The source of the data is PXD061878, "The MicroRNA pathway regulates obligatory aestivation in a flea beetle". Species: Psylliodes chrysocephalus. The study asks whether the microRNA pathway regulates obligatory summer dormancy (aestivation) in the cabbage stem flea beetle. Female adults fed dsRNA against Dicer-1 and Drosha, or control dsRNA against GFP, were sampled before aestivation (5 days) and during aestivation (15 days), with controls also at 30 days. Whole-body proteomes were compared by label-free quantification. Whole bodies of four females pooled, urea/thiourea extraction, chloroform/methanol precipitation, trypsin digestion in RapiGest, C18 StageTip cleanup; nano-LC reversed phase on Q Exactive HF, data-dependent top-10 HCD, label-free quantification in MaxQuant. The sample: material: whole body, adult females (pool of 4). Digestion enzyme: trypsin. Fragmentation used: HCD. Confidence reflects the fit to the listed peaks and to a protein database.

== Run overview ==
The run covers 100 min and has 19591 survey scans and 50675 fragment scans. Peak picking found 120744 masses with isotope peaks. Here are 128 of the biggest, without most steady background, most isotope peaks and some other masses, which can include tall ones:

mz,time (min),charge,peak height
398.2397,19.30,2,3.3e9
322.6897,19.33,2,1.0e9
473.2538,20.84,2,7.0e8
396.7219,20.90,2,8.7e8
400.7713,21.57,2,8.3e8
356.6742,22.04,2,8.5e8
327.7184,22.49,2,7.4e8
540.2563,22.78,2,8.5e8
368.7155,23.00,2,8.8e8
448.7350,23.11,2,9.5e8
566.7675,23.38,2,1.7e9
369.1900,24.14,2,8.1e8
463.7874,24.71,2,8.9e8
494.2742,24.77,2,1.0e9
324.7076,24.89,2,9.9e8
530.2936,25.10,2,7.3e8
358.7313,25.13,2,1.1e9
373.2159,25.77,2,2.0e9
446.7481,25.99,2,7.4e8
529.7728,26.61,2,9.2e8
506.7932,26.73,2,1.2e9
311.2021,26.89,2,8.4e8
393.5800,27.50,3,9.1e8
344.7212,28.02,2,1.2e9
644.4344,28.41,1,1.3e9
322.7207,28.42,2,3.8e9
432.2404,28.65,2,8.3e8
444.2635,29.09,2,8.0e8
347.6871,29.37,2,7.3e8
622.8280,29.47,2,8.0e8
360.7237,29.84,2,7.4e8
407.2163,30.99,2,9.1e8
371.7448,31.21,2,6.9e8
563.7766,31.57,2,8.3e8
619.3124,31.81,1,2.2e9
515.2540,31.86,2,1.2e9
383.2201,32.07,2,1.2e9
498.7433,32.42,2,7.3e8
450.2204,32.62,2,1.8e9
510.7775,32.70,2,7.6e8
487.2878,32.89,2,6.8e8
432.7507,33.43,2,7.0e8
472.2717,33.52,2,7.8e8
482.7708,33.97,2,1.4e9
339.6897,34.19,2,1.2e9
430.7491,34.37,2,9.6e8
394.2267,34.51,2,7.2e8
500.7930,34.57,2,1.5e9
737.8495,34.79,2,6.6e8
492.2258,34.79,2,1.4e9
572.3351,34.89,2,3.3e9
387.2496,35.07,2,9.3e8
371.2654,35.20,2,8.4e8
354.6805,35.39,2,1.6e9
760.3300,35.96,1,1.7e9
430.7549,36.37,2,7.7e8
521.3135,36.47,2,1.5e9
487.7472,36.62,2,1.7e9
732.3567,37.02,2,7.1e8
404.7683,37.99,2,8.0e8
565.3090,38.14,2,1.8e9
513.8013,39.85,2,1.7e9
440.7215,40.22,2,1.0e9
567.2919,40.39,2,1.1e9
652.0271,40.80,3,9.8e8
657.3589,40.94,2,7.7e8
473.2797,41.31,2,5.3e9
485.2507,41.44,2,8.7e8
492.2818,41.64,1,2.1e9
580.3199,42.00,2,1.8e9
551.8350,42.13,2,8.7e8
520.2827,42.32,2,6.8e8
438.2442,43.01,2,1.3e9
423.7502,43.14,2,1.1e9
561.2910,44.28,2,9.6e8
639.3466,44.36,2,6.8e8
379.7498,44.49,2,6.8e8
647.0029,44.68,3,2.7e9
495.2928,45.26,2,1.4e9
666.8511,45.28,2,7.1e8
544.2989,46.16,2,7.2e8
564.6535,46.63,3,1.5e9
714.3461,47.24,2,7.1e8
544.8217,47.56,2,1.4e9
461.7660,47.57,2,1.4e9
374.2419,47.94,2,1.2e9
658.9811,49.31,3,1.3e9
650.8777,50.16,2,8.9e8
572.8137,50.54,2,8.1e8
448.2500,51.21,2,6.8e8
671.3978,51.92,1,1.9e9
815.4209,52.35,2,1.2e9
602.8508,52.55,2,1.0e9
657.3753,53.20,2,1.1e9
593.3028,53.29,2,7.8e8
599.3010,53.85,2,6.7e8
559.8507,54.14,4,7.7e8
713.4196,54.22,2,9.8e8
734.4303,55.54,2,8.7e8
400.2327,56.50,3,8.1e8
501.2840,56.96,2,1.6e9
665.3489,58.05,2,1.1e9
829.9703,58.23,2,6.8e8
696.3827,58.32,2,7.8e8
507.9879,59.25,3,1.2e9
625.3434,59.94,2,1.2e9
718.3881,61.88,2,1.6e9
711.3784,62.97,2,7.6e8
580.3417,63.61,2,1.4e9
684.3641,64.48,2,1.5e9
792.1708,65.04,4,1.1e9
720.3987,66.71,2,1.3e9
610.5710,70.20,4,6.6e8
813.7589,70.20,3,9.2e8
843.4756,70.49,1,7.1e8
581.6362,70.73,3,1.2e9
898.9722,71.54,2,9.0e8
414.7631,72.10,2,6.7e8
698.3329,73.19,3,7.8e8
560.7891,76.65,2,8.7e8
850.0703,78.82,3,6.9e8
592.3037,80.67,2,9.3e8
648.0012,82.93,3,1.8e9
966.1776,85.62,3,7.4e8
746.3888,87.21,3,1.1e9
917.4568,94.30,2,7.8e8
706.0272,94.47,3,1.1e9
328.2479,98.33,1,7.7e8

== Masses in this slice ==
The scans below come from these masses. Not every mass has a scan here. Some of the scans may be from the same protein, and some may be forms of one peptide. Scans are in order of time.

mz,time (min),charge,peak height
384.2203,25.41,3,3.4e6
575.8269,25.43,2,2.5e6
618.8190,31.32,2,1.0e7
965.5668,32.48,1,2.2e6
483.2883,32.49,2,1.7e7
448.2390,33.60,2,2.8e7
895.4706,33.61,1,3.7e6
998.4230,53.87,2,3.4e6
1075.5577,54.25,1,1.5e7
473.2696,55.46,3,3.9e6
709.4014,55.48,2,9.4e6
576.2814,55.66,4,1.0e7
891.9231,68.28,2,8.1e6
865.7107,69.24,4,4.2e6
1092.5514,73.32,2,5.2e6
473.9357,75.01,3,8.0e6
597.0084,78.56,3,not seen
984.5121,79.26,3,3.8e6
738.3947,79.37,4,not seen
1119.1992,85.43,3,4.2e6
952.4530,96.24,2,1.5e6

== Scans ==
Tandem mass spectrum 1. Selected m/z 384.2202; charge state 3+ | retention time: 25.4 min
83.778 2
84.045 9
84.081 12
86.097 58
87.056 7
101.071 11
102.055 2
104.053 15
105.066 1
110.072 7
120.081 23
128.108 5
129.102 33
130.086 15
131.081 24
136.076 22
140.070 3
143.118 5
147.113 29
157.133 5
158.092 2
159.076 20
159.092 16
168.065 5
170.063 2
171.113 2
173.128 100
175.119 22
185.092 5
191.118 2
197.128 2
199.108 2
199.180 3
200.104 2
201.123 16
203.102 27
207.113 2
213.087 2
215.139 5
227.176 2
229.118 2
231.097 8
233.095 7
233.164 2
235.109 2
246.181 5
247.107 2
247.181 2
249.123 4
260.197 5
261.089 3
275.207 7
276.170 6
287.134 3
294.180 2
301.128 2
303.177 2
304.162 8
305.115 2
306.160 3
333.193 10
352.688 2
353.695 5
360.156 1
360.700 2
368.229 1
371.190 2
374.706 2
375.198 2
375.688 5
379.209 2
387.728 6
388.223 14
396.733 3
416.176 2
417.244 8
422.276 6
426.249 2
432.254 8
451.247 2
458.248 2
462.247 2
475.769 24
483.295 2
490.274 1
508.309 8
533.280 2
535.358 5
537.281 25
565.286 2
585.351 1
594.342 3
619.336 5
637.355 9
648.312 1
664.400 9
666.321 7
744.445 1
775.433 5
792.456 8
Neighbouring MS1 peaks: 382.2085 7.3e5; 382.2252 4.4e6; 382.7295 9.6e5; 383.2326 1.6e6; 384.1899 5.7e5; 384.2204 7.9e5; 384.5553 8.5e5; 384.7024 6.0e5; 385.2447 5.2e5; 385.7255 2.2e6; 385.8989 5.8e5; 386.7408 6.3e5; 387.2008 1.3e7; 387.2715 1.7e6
Identified fragments: 147.113 = y1 +K, 275.207 = y2 +K, 422.276 = y3 +F, 535.358 = y4 +I, 664.400 = y5 +E, 792.456 = y6 +Q, 396.733 = y6^2+, 432.254 = y7^2+ +A, 475.769 = y8^2+ +S, 201.123 = b2 +SI, 129.102 = y1-H2O, 130.086 = y1-NH3, 775.433 = y6-NH3, 387.728 = y6-H2O^2+, 388.223 = y6-NH3^2+, 173.128 = a2, 131.081 = internal-SA-CO, 159.076 = internal-SA, 200.104 = internal-AQ, 276.170 = internal-FK, 287.134 = internal-SAQ, 371.190 = internal-QEI, 416.176 = internal-SAQE, 84.045 = imm(E-H2O), 84.081 = imm(K-NH3), 86.097 = imm(L/I), 101.071 = imm(Q), 102.055 = imm(E), 120.081 = imm(F)
What it could be:
1. SISAQEIFKK (prob. 0.99)
Source protein: Uncharacterized protein (PSYICH_LOCUS13008, A0A9P0GJU6)

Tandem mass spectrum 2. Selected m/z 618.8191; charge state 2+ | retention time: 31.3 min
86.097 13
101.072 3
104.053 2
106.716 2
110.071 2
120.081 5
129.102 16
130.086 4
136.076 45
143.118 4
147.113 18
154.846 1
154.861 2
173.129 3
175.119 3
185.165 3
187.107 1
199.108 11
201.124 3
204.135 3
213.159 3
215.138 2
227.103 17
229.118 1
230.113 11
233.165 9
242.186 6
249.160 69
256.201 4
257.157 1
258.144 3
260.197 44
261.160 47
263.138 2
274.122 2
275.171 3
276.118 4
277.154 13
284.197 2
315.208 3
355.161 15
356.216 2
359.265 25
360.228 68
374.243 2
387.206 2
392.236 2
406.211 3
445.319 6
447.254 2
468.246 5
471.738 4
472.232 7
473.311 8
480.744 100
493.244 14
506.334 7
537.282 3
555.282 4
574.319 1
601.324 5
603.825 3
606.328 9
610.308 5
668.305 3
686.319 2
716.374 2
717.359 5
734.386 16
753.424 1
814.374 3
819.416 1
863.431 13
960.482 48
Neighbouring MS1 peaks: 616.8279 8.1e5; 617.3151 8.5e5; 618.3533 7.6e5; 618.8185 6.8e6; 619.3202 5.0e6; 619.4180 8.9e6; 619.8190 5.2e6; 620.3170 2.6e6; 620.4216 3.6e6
Identified fragments: 147.113 = y1 +K, 275.171 = y2 +Q, 406.211 = y3 +M, 493.244 = y4 +S, 606.328 = y5 +I, 734.386 = y6 +Q, 863.431 = y7 +E, 960.482 = y8 +P, 480.744 = y8^2+, 537.282 = y9^2+ +L, 277.154 = b2 +YL, 129.102 = y1-H2O, 130.086 = y1-NH3, 258.144 = y2-NH3, 716.374 = y6-H2O, 717.359 = y6-NH3, 471.738 = y8-H2O^2+, 472.232 = y8-NH3^2+, 249.160 = a2, 610.308 = parent-NH3^2+, 173.129 = internal-IS-CO, 199.108 = internal-PE-CO, 201.124 = internal-IS, 227.103 = internal-PE, 355.161 = internal-PEQ, 468.246 = internal-LPEQ, 686.319 = internal-PEQISM, 86.097 = imm(L/I), 101.072 = imm(Q), 104.053 = imm(M), 136.076 = imm(Y)
What it could be:
1. YLPEQISMQK (prob. 0.99)
Source protein: Isopentenyl diphosphate synthase (ids3, A0A140AZ60)

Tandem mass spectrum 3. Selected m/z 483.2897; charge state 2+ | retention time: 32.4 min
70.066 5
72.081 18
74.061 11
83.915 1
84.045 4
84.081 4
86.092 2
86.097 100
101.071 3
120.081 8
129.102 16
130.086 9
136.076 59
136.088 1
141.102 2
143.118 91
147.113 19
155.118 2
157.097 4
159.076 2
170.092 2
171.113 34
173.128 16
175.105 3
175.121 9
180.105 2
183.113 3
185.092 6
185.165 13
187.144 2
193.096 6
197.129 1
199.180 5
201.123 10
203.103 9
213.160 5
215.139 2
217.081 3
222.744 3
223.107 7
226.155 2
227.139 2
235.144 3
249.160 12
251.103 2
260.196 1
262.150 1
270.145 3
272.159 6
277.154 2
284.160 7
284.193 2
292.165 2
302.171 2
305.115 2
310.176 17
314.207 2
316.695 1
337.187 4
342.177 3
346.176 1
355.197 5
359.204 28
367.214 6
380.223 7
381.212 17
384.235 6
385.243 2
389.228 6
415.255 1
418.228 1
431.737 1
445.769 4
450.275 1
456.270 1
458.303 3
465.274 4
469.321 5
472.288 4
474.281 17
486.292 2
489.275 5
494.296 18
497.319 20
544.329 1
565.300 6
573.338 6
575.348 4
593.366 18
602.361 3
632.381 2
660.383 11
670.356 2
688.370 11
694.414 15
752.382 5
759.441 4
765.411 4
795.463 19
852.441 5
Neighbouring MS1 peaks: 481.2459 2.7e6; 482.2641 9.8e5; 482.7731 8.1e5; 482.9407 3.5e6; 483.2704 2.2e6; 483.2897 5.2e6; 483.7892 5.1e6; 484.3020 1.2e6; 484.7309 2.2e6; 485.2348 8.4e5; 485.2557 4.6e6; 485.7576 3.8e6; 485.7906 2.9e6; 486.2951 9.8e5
Identified fragments: 147.113 = y1 +K, 310.176 = y2 +Y, 381.212 = y3 +A, 494.296 = y4 +I, 593.366 = y5 +V, 694.414 = y6 +T, 795.463 = y7 +T, 171.113 = b2 +GL, 272.159 = b3 +T, 129.102 = y1-H2O, 130.086 = y1-NH3, 292.165 = y2-H2O, 389.228 = y7-H2O^2+, 445.769 = y8-H2O^2+, 355.197 = b4-H2O, 143.118 = a2, 474.281 = parent-H2O^2+, 173.128 = internal-TV-CO, 183.113 = internal-TV-H2O, 185.092 = internal-TT-H2O, 185.165 = internal-VI-CO, 187.144 = internal-LT-CO, 197.129 = internal-LT-H2O, 201.123 = internal-TV, 203.103 = internal-TT, 213.160 = internal-VI, 215.139 = internal-LT, 284.160 = internal-TTV-H2O, 302.171 = internal-TTV, 314.207 = internal-TVI, 385.243 = internal-TVIA, 415.255 = internal-LTTV, 72.081 = imm(V), 74.061 = imm(T), 84.081 = imm(K-NH3), 86.097 = imm(L/I), 136.076 = imm(Y)
What it could be:
1. GLTTVIAYK (prob. 0.90)
Source protein: Isopentenyl diphosphate synthase (ids3, A0A140AZ60)
Probably co-isolated: RVQLYVDTLPSR, charge 3, m/z 482.94; its peaks: 262.150 = y2, 359.204 = y3, 384.235 = b3, 472.288 = y4, 497.319 = b4, 573.338 = y5, 660.383 = b5

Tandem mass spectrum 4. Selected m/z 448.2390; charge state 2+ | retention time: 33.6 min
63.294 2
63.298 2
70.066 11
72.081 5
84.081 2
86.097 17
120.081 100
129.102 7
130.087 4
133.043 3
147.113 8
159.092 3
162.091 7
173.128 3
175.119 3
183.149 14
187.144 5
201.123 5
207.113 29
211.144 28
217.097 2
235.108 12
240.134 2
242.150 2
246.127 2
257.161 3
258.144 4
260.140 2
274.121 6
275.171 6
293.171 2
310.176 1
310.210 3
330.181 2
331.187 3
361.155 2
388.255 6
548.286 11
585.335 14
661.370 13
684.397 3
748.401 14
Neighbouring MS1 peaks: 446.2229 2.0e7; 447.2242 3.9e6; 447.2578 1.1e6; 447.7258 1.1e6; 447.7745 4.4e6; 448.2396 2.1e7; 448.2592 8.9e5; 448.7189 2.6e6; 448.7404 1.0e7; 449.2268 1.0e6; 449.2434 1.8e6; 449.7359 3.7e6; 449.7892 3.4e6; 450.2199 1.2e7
Identified fragments: 147.113 = y1 +K, 275.171 = y2 +Q, 388.255 = y3 +L, 548.286 = y4 +C[Carbamidomethyl], 661.370 = y5 +L, 331.187 = y5^2+, 748.401 = y6 +S, 235.108 = b2 +FS, 129.102 = y1-H2O, 130.087 = y1-NH3, 257.161 = y2-H2O, 258.144 = y2-NH3, 217.097 = b2-H2O, 330.181 = b3-H2O, 207.113 = a2, 173.128 = internal-SL-CO, 201.123 = internal-SL, 242.150 = internal-LQ, 246.127 = internal-LC[Carbamidomethyl]-CO, 274.121 = internal-LC[Carbamidomethyl], 361.155 = internal-SLC[Carbamidomethyl], 84.081 = imm(K-NH3), 86.097 = imm(L/I), 120.081 = imm(F), 133.043 = imm(C(cam))
What it could be:
1. FSLC[Carbamidomethyl]LQK (prob. 0.99)
Source protein: Isopentenyl diphosphate synthase (ids3, A0A140AZ60)

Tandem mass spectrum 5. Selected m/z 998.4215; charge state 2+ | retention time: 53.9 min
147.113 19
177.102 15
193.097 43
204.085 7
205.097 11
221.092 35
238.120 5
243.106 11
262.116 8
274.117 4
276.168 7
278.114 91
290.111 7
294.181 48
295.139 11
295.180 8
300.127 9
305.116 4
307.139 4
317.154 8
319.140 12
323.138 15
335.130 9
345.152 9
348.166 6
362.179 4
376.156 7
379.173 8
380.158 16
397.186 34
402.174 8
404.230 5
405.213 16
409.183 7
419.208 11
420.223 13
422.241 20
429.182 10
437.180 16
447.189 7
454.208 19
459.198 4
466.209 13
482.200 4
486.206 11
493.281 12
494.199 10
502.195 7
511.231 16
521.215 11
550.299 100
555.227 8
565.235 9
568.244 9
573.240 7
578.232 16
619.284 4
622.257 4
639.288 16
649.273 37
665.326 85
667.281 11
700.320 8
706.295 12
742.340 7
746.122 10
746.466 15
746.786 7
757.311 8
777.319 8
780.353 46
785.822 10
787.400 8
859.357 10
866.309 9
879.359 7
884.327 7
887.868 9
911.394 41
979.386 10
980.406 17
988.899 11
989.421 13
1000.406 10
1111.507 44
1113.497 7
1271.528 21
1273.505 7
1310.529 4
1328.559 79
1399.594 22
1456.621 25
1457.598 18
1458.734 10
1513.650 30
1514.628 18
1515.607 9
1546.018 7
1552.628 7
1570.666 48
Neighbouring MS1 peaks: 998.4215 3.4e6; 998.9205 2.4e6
Identified fragments: -
What it could be: none found
Seems to contain ions of: GYGFGGGAGC[Carbamidomethyl]LSMDDGAQFK, charge 2, m/z 997.92; its peaks: 147.113 = y1, 221.092 = b2, 278.114 = b3, 294.181 = y2, 422.241 = y3, 482.200 = b5, 550.299 = y5, 665.326 = y6, 667.281 = b8, 780.353 = y7, 911.394 = y8, 1111.507 = y10, 1328.559 = y12, 1399.594 = y13, 1456.621 = y14, 1513.650 = y15, 1570.666 = y16

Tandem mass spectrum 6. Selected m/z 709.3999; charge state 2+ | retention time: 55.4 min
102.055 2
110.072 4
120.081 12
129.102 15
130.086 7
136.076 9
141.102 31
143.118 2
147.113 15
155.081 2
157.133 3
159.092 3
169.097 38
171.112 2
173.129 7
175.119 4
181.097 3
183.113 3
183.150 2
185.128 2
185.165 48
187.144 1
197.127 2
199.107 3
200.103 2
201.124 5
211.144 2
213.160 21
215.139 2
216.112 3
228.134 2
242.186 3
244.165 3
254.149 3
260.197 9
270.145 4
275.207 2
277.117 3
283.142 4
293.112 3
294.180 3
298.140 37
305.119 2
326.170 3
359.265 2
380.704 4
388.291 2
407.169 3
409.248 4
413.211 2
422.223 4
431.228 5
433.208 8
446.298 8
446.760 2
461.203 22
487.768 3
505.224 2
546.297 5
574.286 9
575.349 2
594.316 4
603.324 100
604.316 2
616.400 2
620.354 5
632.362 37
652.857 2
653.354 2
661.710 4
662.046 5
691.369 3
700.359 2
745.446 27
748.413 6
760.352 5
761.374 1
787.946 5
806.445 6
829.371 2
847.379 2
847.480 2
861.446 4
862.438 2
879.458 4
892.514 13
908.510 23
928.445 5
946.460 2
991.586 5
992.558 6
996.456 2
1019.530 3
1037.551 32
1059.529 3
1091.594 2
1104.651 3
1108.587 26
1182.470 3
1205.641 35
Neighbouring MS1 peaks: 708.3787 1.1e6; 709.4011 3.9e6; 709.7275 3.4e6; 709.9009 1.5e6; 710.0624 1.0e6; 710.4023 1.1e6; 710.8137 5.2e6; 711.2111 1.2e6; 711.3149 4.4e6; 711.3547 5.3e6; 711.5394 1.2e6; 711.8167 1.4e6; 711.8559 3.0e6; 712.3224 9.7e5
Identified fragments: 147.113 = y1 +K, 260.197 = y2 +L, 359.265 = y3 +V, 446.298 = y4 +S, 632.362 = y6 +GE, 745.446 = y7 +I, 908.510 = y8 +Y, 1037.551 = y9 +E, 1108.587 = y10 +A, 1205.641 = y11 +P, 603.324 = y11^2+, 652.857 = y12^2+ +V, 213.160 = b2 +IV, 1059.529 = b10, 129.102 = y1-H2O, 130.086 = y1-NH3, 242.186 = y2-H2O, 594.316 = y11-H2O^2+, 185.165 = a2, 141.102 = internal-PA-CO, 143.118 = internal-IG-CO, 169.097 = internal-PA, 171.112 = internal-IG, 197.127 = internal-VP, 293.112 = internal-EY, 298.140 = internal-PAE, 461.203 = internal-PAEY, 574.286 = internal-PAEYI, 102.055 = imm(E), 136.076 = imm(Y), 653.354 = y12^2+ 13C
What it could be:
1. IVPAEYIGESVLK (prob. 0.99)
Source protein: Uncharacterized protein (PSYICH_LOCUS13008, A0A9P0GJU6)

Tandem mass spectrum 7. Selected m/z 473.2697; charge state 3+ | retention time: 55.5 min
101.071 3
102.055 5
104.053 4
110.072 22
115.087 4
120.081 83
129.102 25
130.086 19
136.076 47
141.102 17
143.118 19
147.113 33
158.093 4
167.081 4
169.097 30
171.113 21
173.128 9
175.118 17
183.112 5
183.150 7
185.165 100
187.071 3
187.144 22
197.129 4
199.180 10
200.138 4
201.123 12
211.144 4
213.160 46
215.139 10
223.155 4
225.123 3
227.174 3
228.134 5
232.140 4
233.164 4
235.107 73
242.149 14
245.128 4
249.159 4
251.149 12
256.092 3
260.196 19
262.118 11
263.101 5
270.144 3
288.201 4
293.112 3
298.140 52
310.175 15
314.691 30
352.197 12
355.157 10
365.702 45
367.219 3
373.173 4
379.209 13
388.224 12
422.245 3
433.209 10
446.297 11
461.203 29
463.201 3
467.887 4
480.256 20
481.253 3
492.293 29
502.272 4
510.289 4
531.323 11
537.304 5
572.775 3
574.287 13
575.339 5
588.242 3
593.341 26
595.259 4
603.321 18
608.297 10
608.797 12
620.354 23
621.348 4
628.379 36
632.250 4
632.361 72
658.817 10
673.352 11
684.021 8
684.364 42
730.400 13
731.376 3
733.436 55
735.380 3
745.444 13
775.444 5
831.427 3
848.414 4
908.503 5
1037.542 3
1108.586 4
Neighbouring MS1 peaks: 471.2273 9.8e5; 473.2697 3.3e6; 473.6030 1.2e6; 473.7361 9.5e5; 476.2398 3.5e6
Same neutral mass as scan 6, at another charge and at about the same time. The peaks in common include scan 6's y2, y4, y6, y7, y8, y9, y10 and y11^2+.
Identified fragments: 147.113 = y1 +K, 260.196 = y2 +L, 446.297 = y4 +SV, 575.339 = y5 +E, 632.361 = y6 +G, 745.444 = y7 +I, 908.503 = y8 +Y, 1037.542 = y9 +E, 1108.586 = y10 +A, 603.321 = y11^2+ +P, 213.160 = b2 +IV, 510.289 = b5 +PAE, 673.352 = b6 +Y, 129.102 = y1-H2O, 130.086 = y1-NH3, 215.139 = y4-NH3^2+, 185.165 = a2, 298.140 = internal-PAE, 373.173 = internal-GESV, 461.203 = internal-PAEY, 574.287 = internal-PAEYI, 102.055 = imm(E), 136.076 = imm(Y)
What it could be:
1. IVPAEYIGESVLK (prob. 0.99)
Source protein: Uncharacterized protein (PSYICH_LOCUS13008, A0A9P0GJU6)

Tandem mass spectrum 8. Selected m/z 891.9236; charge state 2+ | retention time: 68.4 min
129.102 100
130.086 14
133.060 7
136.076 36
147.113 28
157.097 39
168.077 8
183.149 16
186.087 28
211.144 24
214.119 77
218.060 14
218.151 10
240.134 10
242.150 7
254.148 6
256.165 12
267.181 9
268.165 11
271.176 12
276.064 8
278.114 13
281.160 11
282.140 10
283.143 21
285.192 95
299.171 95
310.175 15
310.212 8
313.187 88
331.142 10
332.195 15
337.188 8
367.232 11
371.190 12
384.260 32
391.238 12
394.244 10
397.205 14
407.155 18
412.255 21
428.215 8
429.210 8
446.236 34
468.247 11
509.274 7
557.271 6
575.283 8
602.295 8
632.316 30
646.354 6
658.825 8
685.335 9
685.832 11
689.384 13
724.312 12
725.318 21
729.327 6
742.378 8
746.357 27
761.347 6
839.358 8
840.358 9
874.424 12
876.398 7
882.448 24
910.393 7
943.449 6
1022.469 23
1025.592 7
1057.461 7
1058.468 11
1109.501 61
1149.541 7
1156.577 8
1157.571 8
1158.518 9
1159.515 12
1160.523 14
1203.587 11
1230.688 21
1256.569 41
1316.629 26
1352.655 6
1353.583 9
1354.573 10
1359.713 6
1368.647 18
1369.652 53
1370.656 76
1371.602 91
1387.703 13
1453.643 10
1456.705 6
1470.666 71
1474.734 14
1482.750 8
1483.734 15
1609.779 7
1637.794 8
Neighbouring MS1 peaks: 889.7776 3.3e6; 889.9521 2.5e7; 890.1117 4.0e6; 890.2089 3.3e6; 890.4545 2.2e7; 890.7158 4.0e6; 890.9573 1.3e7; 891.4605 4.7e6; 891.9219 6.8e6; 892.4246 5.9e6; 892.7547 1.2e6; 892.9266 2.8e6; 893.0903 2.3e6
Identified fragments: 147.113 = y1 +K, 218.151 = y2 +A, 332.195 = y3 +N, 446.236 = y4 +N, 632.316 = y5 +W, 746.357 = y6 +N, 1022.469 = y8 +EF, 1109.501 = y9 +S, 1256.569 = y10 +F, 1371.602 = y11 +D, 1470.666 = y12 +V, 157.097 = b2 +GV, 214.119 = b3 +G, 313.187 = b4 +V, 412.255 = b5 +V, 130.086 = y1-NH3, 429.210 = y4-NH3, 729.327 = y6-NH3, 876.398 = y7-NH3, 1353.583 = y11-H2O, 1354.573 = y11-NH3, 1453.643 = y12-NH3, 394.244 = b5-H2O, 509.274 = b6-H2O, 129.102 = a2, 285.192 = a4, 384.260 = a5, 186.087 = internal-NA, 256.165 = internal-VGV, 371.190 = internal-GVVD
What it could be:
1. GVGVVDFSEFNWNNAK (prob. 0.99)
Source protein: Uncharacterized protein (PSYICH_LOCUS13008, A0A9P0GJU6)

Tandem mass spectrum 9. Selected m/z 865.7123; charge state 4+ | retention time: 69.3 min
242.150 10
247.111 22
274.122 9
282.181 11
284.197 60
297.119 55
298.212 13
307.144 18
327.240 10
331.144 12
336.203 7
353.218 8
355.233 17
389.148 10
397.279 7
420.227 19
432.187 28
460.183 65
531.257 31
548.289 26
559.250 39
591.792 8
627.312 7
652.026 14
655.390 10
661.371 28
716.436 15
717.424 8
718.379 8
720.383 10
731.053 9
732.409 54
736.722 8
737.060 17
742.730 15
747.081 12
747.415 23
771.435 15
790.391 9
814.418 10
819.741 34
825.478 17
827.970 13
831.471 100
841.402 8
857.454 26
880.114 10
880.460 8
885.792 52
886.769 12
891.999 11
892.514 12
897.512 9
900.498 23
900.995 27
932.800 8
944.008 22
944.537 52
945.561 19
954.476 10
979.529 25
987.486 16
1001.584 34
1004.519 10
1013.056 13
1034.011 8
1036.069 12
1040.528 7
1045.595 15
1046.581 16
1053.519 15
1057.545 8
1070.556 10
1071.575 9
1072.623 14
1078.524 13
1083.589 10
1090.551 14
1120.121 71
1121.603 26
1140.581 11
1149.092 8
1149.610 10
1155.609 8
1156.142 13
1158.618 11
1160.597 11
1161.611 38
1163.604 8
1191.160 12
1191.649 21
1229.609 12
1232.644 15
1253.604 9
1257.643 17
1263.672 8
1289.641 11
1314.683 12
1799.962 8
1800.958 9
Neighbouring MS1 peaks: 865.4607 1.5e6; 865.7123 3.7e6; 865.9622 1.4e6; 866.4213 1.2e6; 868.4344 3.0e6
Identified fragments: -
What it could be: no peptide assigned

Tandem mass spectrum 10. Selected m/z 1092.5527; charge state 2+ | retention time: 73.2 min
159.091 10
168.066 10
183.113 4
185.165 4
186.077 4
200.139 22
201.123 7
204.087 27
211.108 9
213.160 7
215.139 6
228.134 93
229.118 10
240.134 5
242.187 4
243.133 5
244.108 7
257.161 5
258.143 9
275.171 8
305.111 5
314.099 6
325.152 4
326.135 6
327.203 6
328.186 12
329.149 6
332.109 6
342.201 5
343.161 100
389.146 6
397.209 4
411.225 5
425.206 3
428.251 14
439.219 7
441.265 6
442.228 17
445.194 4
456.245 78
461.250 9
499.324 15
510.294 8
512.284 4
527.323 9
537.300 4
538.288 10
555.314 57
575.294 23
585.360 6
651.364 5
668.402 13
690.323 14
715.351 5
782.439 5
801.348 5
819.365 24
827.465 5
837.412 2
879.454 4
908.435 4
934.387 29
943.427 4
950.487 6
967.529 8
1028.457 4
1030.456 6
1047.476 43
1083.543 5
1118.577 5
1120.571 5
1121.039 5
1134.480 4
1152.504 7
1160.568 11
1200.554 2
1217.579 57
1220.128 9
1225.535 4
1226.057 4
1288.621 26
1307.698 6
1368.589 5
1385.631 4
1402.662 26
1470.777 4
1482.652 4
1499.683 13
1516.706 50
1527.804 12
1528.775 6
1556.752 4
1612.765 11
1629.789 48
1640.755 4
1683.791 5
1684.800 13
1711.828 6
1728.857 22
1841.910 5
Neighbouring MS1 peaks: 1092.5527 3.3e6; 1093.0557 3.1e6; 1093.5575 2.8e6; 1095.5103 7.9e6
Identified fragments: 275.171 = y2 +QK, 461.250 = y3 +W, 575.294 = y4 +N, 690.323 = y5 +D, 819.365 = y6 +E, 934.387 = y7 +D, 1047.476 = y8 +L, 1160.568 = y9 +I, 1217.579 = y10 +G, 1288.621 = y11 +A, 1402.662 = y12 +N, 1516.706 = y13 +N, 1629.789 = y14 +I, 1728.857 = y15 +V, 228.134 = b2 +NL, 343.161 = b3 +D, 456.245 = b4 +I, 555.314 = b5 +V, 668.402 = b6 +I, 782.439 = b7 +N, 967.529 = b9 +NA, 257.161 = y2-H2O, 258.143 = y2-NH3, 801.348 = y6-H2O, 1030.456 = y8-NH3, 1200.554 = y10-NH3, 1385.631 = y12-NH3, 1499.683 = y13-NH3, 1612.765 = y14-NH3, 1711.828 = y15-NH3, 211.108 = b2-NH3, 325.152 = b3-H2O, 326.135 = b3-NH3, 439.219 = b4-NH3, 537.300 = b5-H2O, 538.288 = b5-NH3, 879.454 = b8-NH3, 950.487 = b9-NH3, 200.139 = a2, 428.251 = a4, 527.323 = a5, 1083.543 = parent-H2O^2+, 185.165 = internal-IV-CO, 201.123 = internal-LD-CO, 213.160 = internal-IV, 229.118 = internal-LD, 327.203 = internal-VIN, 328.186 = internal-DIV, 342.201 = internal-LDI, 159.091 = imm(W)
What it could be:
1. NLDIVINNAGILDEDNWQK (prob. 0.99)
Source protein: Uncharacterized protein (PSYICH_LOCUS13008, A0A9P0GJU6)

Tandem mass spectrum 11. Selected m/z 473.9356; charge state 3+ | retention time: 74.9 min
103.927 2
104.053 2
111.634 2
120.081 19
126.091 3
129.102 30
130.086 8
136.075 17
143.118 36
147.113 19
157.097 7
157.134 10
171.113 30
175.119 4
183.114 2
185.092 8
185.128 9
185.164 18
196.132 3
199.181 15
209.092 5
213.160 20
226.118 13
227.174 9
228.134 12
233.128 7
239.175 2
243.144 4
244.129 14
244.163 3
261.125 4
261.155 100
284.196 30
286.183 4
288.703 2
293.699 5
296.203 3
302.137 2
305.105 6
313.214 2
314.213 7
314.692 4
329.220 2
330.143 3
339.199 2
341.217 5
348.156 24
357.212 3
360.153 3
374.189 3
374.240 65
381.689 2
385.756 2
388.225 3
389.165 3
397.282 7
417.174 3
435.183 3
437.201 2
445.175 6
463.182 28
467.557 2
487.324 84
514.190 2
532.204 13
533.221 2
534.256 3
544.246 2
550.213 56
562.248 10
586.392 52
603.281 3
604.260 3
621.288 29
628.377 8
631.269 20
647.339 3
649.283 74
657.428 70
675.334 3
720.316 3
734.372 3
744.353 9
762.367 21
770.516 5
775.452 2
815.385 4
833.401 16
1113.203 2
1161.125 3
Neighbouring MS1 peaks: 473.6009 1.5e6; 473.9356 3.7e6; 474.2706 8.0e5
Identified fragments: 147.113 = y1 +K, 261.155 = y2 +N, 374.240 = y3 +I, 487.324 = y4 +L, 244.163 = y4^2+, 586.392 = y5 +V, 293.699 = y5^2+, 657.428 = y6 +A, 329.220 = y6^2+, 770.516 = y7 +L, 385.756 = y7^2+, 185.092 = b2 +SP, 348.156 = b3 +Y, 435.183 = b4 +S, 550.213 = b5 +D, 649.283 = b6 +V, 762.367 = b7 +L, 833.401 = b8 +A, 129.102 = y1-H2O, 130.086 = y1-NH3, 243.144 = y2-H2O, 244.129 = y2-NH3, 357.212 = y3-NH3, 330.143 = b3-H2O, 417.174 = b4-H2O, 532.204 = b5-H2O, 631.269 = b6-H2O, 744.353 = b7-H2O, 815.385 = b8-H2O, 157.097 = a2, 621.288 = a6, 734.372 = a7, 143.118 = internal-AV-CO, 157.134 = internal-LA-CO, 171.113 = internal-AV, 185.128 = internal-LA, 185.164 = internal-VL-CO, 199.181 = internal-LI-CO, 213.160 = internal-VL, 227.174 = internal-LI, 228.134 = internal-IN, 233.128 = internal-PY-CO, 261.125 = internal-PY, 284.196 = internal-VLA, 341.217 = internal-LIN, 397.282 = internal-LAVL, 463.182 = internal-PYSD, 562.248 = internal-PYSDV, 675.334 = internal-PYSDVL, 136.075 = imm(Y)
What it could be:
1. SPYSDVLAVLINK at M+1 (prob. 0.99)
Source protein: Isopentenyl diphosphate synthase (ids3, A0A140AZ60)

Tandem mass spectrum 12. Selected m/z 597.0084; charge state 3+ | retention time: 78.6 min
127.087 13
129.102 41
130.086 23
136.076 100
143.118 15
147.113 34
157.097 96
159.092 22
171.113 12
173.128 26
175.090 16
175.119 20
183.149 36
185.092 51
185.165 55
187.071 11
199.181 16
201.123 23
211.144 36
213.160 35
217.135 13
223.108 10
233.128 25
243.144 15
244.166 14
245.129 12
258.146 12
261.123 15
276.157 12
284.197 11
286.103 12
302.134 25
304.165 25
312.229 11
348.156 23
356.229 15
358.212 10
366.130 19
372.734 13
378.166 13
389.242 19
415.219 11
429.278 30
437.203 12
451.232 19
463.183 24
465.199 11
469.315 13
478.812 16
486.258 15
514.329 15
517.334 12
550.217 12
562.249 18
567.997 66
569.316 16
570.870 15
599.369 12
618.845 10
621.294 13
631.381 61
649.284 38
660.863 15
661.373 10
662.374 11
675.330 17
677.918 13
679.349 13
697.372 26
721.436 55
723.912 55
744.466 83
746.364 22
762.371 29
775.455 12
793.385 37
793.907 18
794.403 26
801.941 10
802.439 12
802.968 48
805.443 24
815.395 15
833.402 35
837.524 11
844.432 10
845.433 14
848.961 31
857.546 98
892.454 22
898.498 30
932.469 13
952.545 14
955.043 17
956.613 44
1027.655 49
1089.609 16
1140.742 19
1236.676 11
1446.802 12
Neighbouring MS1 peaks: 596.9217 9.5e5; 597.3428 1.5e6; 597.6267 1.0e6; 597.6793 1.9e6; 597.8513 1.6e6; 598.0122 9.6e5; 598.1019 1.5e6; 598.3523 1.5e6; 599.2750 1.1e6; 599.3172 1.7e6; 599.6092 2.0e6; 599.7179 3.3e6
Identified fragments: 147.113 = y1 +K, 276.157 = y2 +E, 389.242 = y3 +L, 517.334 = y4 +K, 631.381 = y5 +N, 744.466 = y6 +I, 372.734 = y6^2+, 857.546 = y7 +L, 429.278 = y7^2+, 956.613 = y8 +V, 478.812 = y8^2+, 1027.655 = y9 +A, 514.329 = y9^2+, 1140.742 = y10 +L, 570.870 = y10^2+, 677.918 = y12^2+ +DV, 721.436 = y13^2+ +S, 802.968 = y14^2+ +Y, 567.997 = y15^3+ +P, 185.092 = b2 +SP, 348.156 = b3 +Y, 550.217 = b5 +SD, 649.284 = b6 +V, 762.371 = b7 +L, 833.402 = b8 +A, 932.469 = b9 +V, 129.102 = y1-H2O, 130.086 = y1-NH3, 258.146 = y2-H2O, 815.395 = b8-H2O, 157.097 = a2, 143.118 = internal-AV-CO, 171.113 = internal-AV, 185.165 = internal-VL-CO, 213.160 = internal-VL, 233.128 = internal-PY-CO, 243.144 = internal-NK, 261.123 = internal-PY, 284.197 = internal-VLA, 302.134 = internal-SDV, 356.229 = internal-INK, 366.130 = internal-YSD, 415.219 = internal-SDVL, 463.183 = internal-PYSD, 465.199 = internal-YSDV, 469.315 = internal-LINK, 562.249 = internal-PYSDV, 136.076 = imm(Y)
What it could be:
1. SPYSDVLAVLINKLEK (prob. 0.99)
Source protein: Isopentenyl diphosphate synthase (ids3, A0A140AZ60)

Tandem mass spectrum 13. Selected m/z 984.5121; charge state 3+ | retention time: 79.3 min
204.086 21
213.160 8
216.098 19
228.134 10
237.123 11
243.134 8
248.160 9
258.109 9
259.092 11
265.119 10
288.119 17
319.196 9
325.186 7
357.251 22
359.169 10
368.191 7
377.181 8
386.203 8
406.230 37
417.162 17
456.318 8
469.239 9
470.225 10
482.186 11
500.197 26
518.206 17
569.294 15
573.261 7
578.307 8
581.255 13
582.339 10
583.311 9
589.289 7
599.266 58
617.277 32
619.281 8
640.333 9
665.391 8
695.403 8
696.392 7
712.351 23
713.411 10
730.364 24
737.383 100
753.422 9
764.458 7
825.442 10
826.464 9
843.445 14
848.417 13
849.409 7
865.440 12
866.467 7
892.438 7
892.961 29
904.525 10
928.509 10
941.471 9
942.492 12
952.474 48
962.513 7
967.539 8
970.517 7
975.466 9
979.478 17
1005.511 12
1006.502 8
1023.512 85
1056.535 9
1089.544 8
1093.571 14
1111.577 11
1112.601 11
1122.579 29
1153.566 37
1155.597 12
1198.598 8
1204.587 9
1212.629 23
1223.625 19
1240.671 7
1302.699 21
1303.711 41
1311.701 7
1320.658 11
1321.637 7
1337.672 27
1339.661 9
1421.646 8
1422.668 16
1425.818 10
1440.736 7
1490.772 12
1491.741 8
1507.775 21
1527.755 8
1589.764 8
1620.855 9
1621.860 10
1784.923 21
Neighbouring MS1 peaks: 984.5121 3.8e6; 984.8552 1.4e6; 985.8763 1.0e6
Identified fragments: 248.160 = y2 +TK, 319.196 = y3 +A, 406.230 = y4 +S, 569.294 = y5 +Y, 640.333 = y6 +A, 737.383 = y7 +P, 865.440 = y8 +Q, 952.474 = y9 +S, 1023.512 = y10 +A, 1122.579 = y11 +V, 1223.625 = y12 +T, 1337.672 = y13 +N, 1507.775 = y15 +GI, 1620.855 = y16 +L, 288.119 = b3 +SAE, 417.162 = b4 +E, 518.206 = b5 +T, 617.277 = b6 +V, 730.364 = b7 +I, 843.445 = b8 +I, 848.417 = y8-NH3, 500.197 = b5-H2O, 599.266 = b6-H2O, 712.351 = b7-H2O, 825.442 = b8-H2O, 1198.598 = b12-H2O, 213.160 = internal-VI, 216.098 = internal-NT, 228.134 = internal-IN, 259.092 = internal-EE, 386.203 = internal-GINT, 1621.860 = y16 13C
What it could be:
1. SAEETVIINTASILGINTVASQPAYSATK at M+2 (prob. 0.75)
2. SAEETVIIN[Deamidated]TASILGINTVASQPAYSATK at M+1 (prob. 0.10)
The 1 Da shift has two readings: isotope or deamidation.
Source protein: Uncharacterized protein (PSYICH_LOCUS13008, A0A9P0GJU6)

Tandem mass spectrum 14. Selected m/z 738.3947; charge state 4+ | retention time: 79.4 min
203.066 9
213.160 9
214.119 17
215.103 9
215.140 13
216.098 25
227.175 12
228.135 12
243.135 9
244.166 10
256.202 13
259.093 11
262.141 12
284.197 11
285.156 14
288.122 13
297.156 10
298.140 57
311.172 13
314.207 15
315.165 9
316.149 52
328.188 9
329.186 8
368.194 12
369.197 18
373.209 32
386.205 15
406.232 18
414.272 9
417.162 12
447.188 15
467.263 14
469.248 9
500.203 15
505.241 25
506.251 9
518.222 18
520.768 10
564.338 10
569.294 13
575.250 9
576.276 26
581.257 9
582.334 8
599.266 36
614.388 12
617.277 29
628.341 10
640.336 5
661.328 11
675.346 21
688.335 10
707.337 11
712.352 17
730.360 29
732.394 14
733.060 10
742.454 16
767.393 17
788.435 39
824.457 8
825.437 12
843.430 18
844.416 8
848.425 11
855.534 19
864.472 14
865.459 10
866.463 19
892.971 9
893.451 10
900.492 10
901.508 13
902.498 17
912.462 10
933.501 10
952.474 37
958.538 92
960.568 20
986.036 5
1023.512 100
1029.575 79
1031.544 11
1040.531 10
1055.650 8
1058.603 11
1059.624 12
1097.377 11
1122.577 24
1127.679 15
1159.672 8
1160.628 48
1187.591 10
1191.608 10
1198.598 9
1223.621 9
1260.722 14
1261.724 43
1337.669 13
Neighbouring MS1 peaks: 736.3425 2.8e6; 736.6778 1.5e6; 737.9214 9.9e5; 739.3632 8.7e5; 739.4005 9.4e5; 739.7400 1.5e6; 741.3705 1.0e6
Identified fragments: 406.232 = y4, 569.294 = y5 +Y, 640.336 = y6 +A, 369.197 = y7^2+ +P, 865.459 = y8 +Q, 952.474 = y9 +S, 1023.512 = y10 +A, 1122.577 = y11 +V, 1223.621 = y12 +T, 1337.669 = y13 +N, 288.122 = b3 +SAE, 417.162 = b4 +E, 617.277 = b6 +TV, 730.360 = b7 +I, 843.430 = b8 +I, 848.425 = y8-NH3, 500.203 = b5-H2O, 599.266 = b6-H2O, 712.352 = b7-H2O, 825.437 = b8-H2O, 1040.531 = b10-H2O, 1198.598 = b12-H2O, 284.197 = internal-ILG, 285.156 = internal-GIN, 297.156 = internal-QPA, 314.207 = internal-TVI, 315.165 = internal-NTV, 373.209 = internal-TASI, 386.205 = internal-GINT, 866.463 = y8 13C
What it could be:
1. SAEETVIINTASILGINTVASQPAYSATK at M+1 (prob. 0.98)
Source protein: Uncharacterized protein (PSYICH_LOCUS13008, A0A9P0GJU6)

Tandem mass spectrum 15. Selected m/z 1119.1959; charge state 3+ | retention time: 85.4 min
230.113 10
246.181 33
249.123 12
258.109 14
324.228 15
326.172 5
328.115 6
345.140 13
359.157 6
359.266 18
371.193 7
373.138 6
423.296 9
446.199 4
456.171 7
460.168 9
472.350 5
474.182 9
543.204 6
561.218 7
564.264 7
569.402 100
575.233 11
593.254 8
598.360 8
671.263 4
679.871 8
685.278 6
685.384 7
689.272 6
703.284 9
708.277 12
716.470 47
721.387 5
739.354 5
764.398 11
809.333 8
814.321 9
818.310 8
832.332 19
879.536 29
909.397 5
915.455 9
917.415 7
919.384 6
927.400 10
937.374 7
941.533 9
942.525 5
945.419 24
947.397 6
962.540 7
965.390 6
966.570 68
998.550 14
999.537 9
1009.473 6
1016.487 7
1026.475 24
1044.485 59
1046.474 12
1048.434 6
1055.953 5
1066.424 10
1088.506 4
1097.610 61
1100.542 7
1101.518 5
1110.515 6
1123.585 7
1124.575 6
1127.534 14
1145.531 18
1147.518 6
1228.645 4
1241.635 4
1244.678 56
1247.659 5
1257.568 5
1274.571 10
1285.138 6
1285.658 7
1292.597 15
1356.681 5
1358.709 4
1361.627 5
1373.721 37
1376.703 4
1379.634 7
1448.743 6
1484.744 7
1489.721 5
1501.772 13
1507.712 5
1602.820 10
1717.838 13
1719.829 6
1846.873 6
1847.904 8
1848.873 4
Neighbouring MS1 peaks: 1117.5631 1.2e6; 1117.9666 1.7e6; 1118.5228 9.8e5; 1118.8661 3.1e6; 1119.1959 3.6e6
Identified fragments: 246.181 = y2 +VK, 359.266 = y3 +I, 472.350 = y4 +L, 569.402 = y5 +P, 716.470 = y6 +F, 879.536 = y7 +Y, 966.570 = y8 +S, 1097.610 = y9 +M, 1244.678 = y10 +F, 1373.721 = y11 +E, 1501.772 = y12 +Q, 1602.820 = y13 +T, 1717.838 = y14 +D, 1846.873 = y15 +E, 575.233 = b5, 703.284 = b6 +Q, 832.332 = b7 +E, 945.419 = b8 +L, 1044.485 = b9 +V, 1145.531 = b10 +T, 1292.597 = b11 +F, 1379.634 = b12 +S, 1507.712 = b13 +Q, 1356.681 = y11-NH3, 1484.744 = y12-NH3, 685.278 = b6-H2O, 814.321 = b7-H2O, 927.400 = b8-H2O, 1026.475 = b9-H2O, 1127.534 = b10-H2O, 564.264 = b10-H2O^2+, 1361.627 = b12-H2O, 1016.487 = a9, 230.113 = internal-TQ, 249.123 = internal-TF, 258.109 = internal-QE, 324.228 = internal-PLI, 345.140 = internal-SQE, 359.157 = internal-TQE, 371.193 = internal-QEL, 373.138 = internal-QED, 423.296 = internal-PLIV, 460.168 = internal-SQED, 474.182 = internal-QEDT
What it could be:
1. EDDSKQELVTFSQEDTQEFMSYFPLIVK at M+2 (prob. 0.85)
2. EDDSKQELVTFSQ[Deamidated]EDTQEFMSYFPLIVK at M+1 (prob. 0.10)
The 1 Da shift has two readings: isotope or deamidation.
Source protein: Isopentenyl diphosphate synthase (ids3, A0A140AZ60)

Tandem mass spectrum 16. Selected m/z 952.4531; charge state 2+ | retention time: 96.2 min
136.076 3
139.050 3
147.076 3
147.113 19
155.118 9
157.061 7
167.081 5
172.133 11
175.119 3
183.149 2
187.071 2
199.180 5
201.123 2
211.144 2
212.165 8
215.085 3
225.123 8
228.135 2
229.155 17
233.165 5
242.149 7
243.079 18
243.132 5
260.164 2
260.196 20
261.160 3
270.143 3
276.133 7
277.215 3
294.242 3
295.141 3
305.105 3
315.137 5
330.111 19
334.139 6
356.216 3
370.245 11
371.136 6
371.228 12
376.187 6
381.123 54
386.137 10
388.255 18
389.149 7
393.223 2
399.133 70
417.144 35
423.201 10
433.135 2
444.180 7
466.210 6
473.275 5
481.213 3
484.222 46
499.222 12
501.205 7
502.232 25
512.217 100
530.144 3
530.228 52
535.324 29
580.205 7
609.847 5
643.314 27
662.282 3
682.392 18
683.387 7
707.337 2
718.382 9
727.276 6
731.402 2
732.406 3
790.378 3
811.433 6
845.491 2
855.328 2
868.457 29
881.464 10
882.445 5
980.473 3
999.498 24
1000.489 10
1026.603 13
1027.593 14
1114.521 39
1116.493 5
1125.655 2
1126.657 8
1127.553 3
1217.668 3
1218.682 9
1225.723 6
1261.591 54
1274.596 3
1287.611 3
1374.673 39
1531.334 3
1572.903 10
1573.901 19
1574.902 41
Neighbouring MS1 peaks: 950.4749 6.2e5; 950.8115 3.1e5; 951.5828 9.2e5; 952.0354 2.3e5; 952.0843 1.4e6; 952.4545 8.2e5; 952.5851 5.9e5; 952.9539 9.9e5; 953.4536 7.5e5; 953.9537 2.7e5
Identified fragments: 147.113 = y1 +K, 260.196 = y2 +I, 388.255 = y3 +Q, 535.324 = y4 +F, 682.392 = y5 +F, 811.433 = y6 +E, 868.457 = y7 +G, 999.498 = y8 +M, 1114.521 = y9 +D, 1261.591 = y10 +F, 1374.673 = y11 +L, 243.079 = b2 +[Gln->pyro-Glu]-QM, 330.111 = b3 +S, 417.144 = b4 +S, 530.228 = b5 +I, 643.314 = b6 +L, 790.378 = b7 +F, 370.245 = y3-H2O, 371.228 = y3-NH3, 399.133 = b4-H2O, 512.217 = b5-H2O, 215.085 = a2, 389.149 = a4, 502.232 = a5, 187.071 = internal-GE, 201.123 = internal-SI, 233.165 = internal-LF-CO, 242.149 = internal-QI, 261.160 = internal-LF, 276.133 = internal-FQ, 334.139 = internal-GEF, 376.187 = internal-LFD, 423.201 = internal-FFQ
What it could be:
1. [Gln->pyro-Glu]-QMSSILFDMGEFFQIK (prob. 0.99)
Source protein: Isopentenyl diphosphate synthase (ids3, A0A140AZ60)

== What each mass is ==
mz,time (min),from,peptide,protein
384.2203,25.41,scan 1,SISAQEIFKK,Uncharacterized protein (A0A9P0GJU6)
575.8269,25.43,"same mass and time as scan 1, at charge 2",SISAQEIFKK,Uncharacterized protein (A0A9P0GJU6)
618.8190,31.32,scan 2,YLPEQISMQK,ids3
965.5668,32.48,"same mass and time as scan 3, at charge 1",GLTTVIAYK,ids3
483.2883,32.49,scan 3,GLTTVIAYK,ids3
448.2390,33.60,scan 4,FSLC[Carbamidomethyl]LQK,ids3
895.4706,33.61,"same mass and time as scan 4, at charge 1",FSLC[Carbamidomethyl]LQK,ids3
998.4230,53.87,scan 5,no label,-
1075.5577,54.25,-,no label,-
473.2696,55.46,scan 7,IVPAEYIGESVLK,Uncharacterized protein (A0A9P0GJU6)
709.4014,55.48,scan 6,IVPAEYIGESVLK,Uncharacterized protein (A0A9P0GJU6)
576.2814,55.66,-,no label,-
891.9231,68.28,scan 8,GVGVVDFSEFNWNNAK,Uncharacterized protein (A0A9P0GJU6)
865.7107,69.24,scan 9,no label,-
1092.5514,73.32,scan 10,NLDIVINNAGILDEDNWQK,Uncharacterized protein (A0A9P0GJU6)
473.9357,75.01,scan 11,SPYSDVLAVLINK at M+1,ids3
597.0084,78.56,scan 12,SPYSDVLAVLINKLEK,ids3
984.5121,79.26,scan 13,SAEETVIINTASILGINTVASQPAYSATK at M+2 (uncertain),Uncharacterized protein (A0A9P0GJU6)
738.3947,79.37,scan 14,SAEETVIINTASILGINTVASQPAYSATK at M+1,Uncharacterized protein (A0A9P0GJU6)
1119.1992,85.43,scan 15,EDDSKQELVTFSQEDTQEFMSYFPLIVK at M+2,ids3
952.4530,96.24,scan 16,[Gln->pyro-Glu]-QMSSILFDMGEFFQIK,ids3

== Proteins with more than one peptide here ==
- Scans 1, 6, 7, 8, 10, 13 and 14: 5 peptides of Uncharacterized protein (PSYICH_LOCUS13008, A0A9P0GJU6). These scans cover residues 33-48, 85-103, 129-157, 166-175 and 215-227 of its 261 residues.
- Scans 2, 3, 4, 11, 12, 15 and 16: 7 peptides of Isopentenyl diphosphate synthase (ids3, A0A140AZ60). These scans cover residues 47-74, 92-98, 108-116, 225-234, 270-285 and 377-392 of its 399 residues.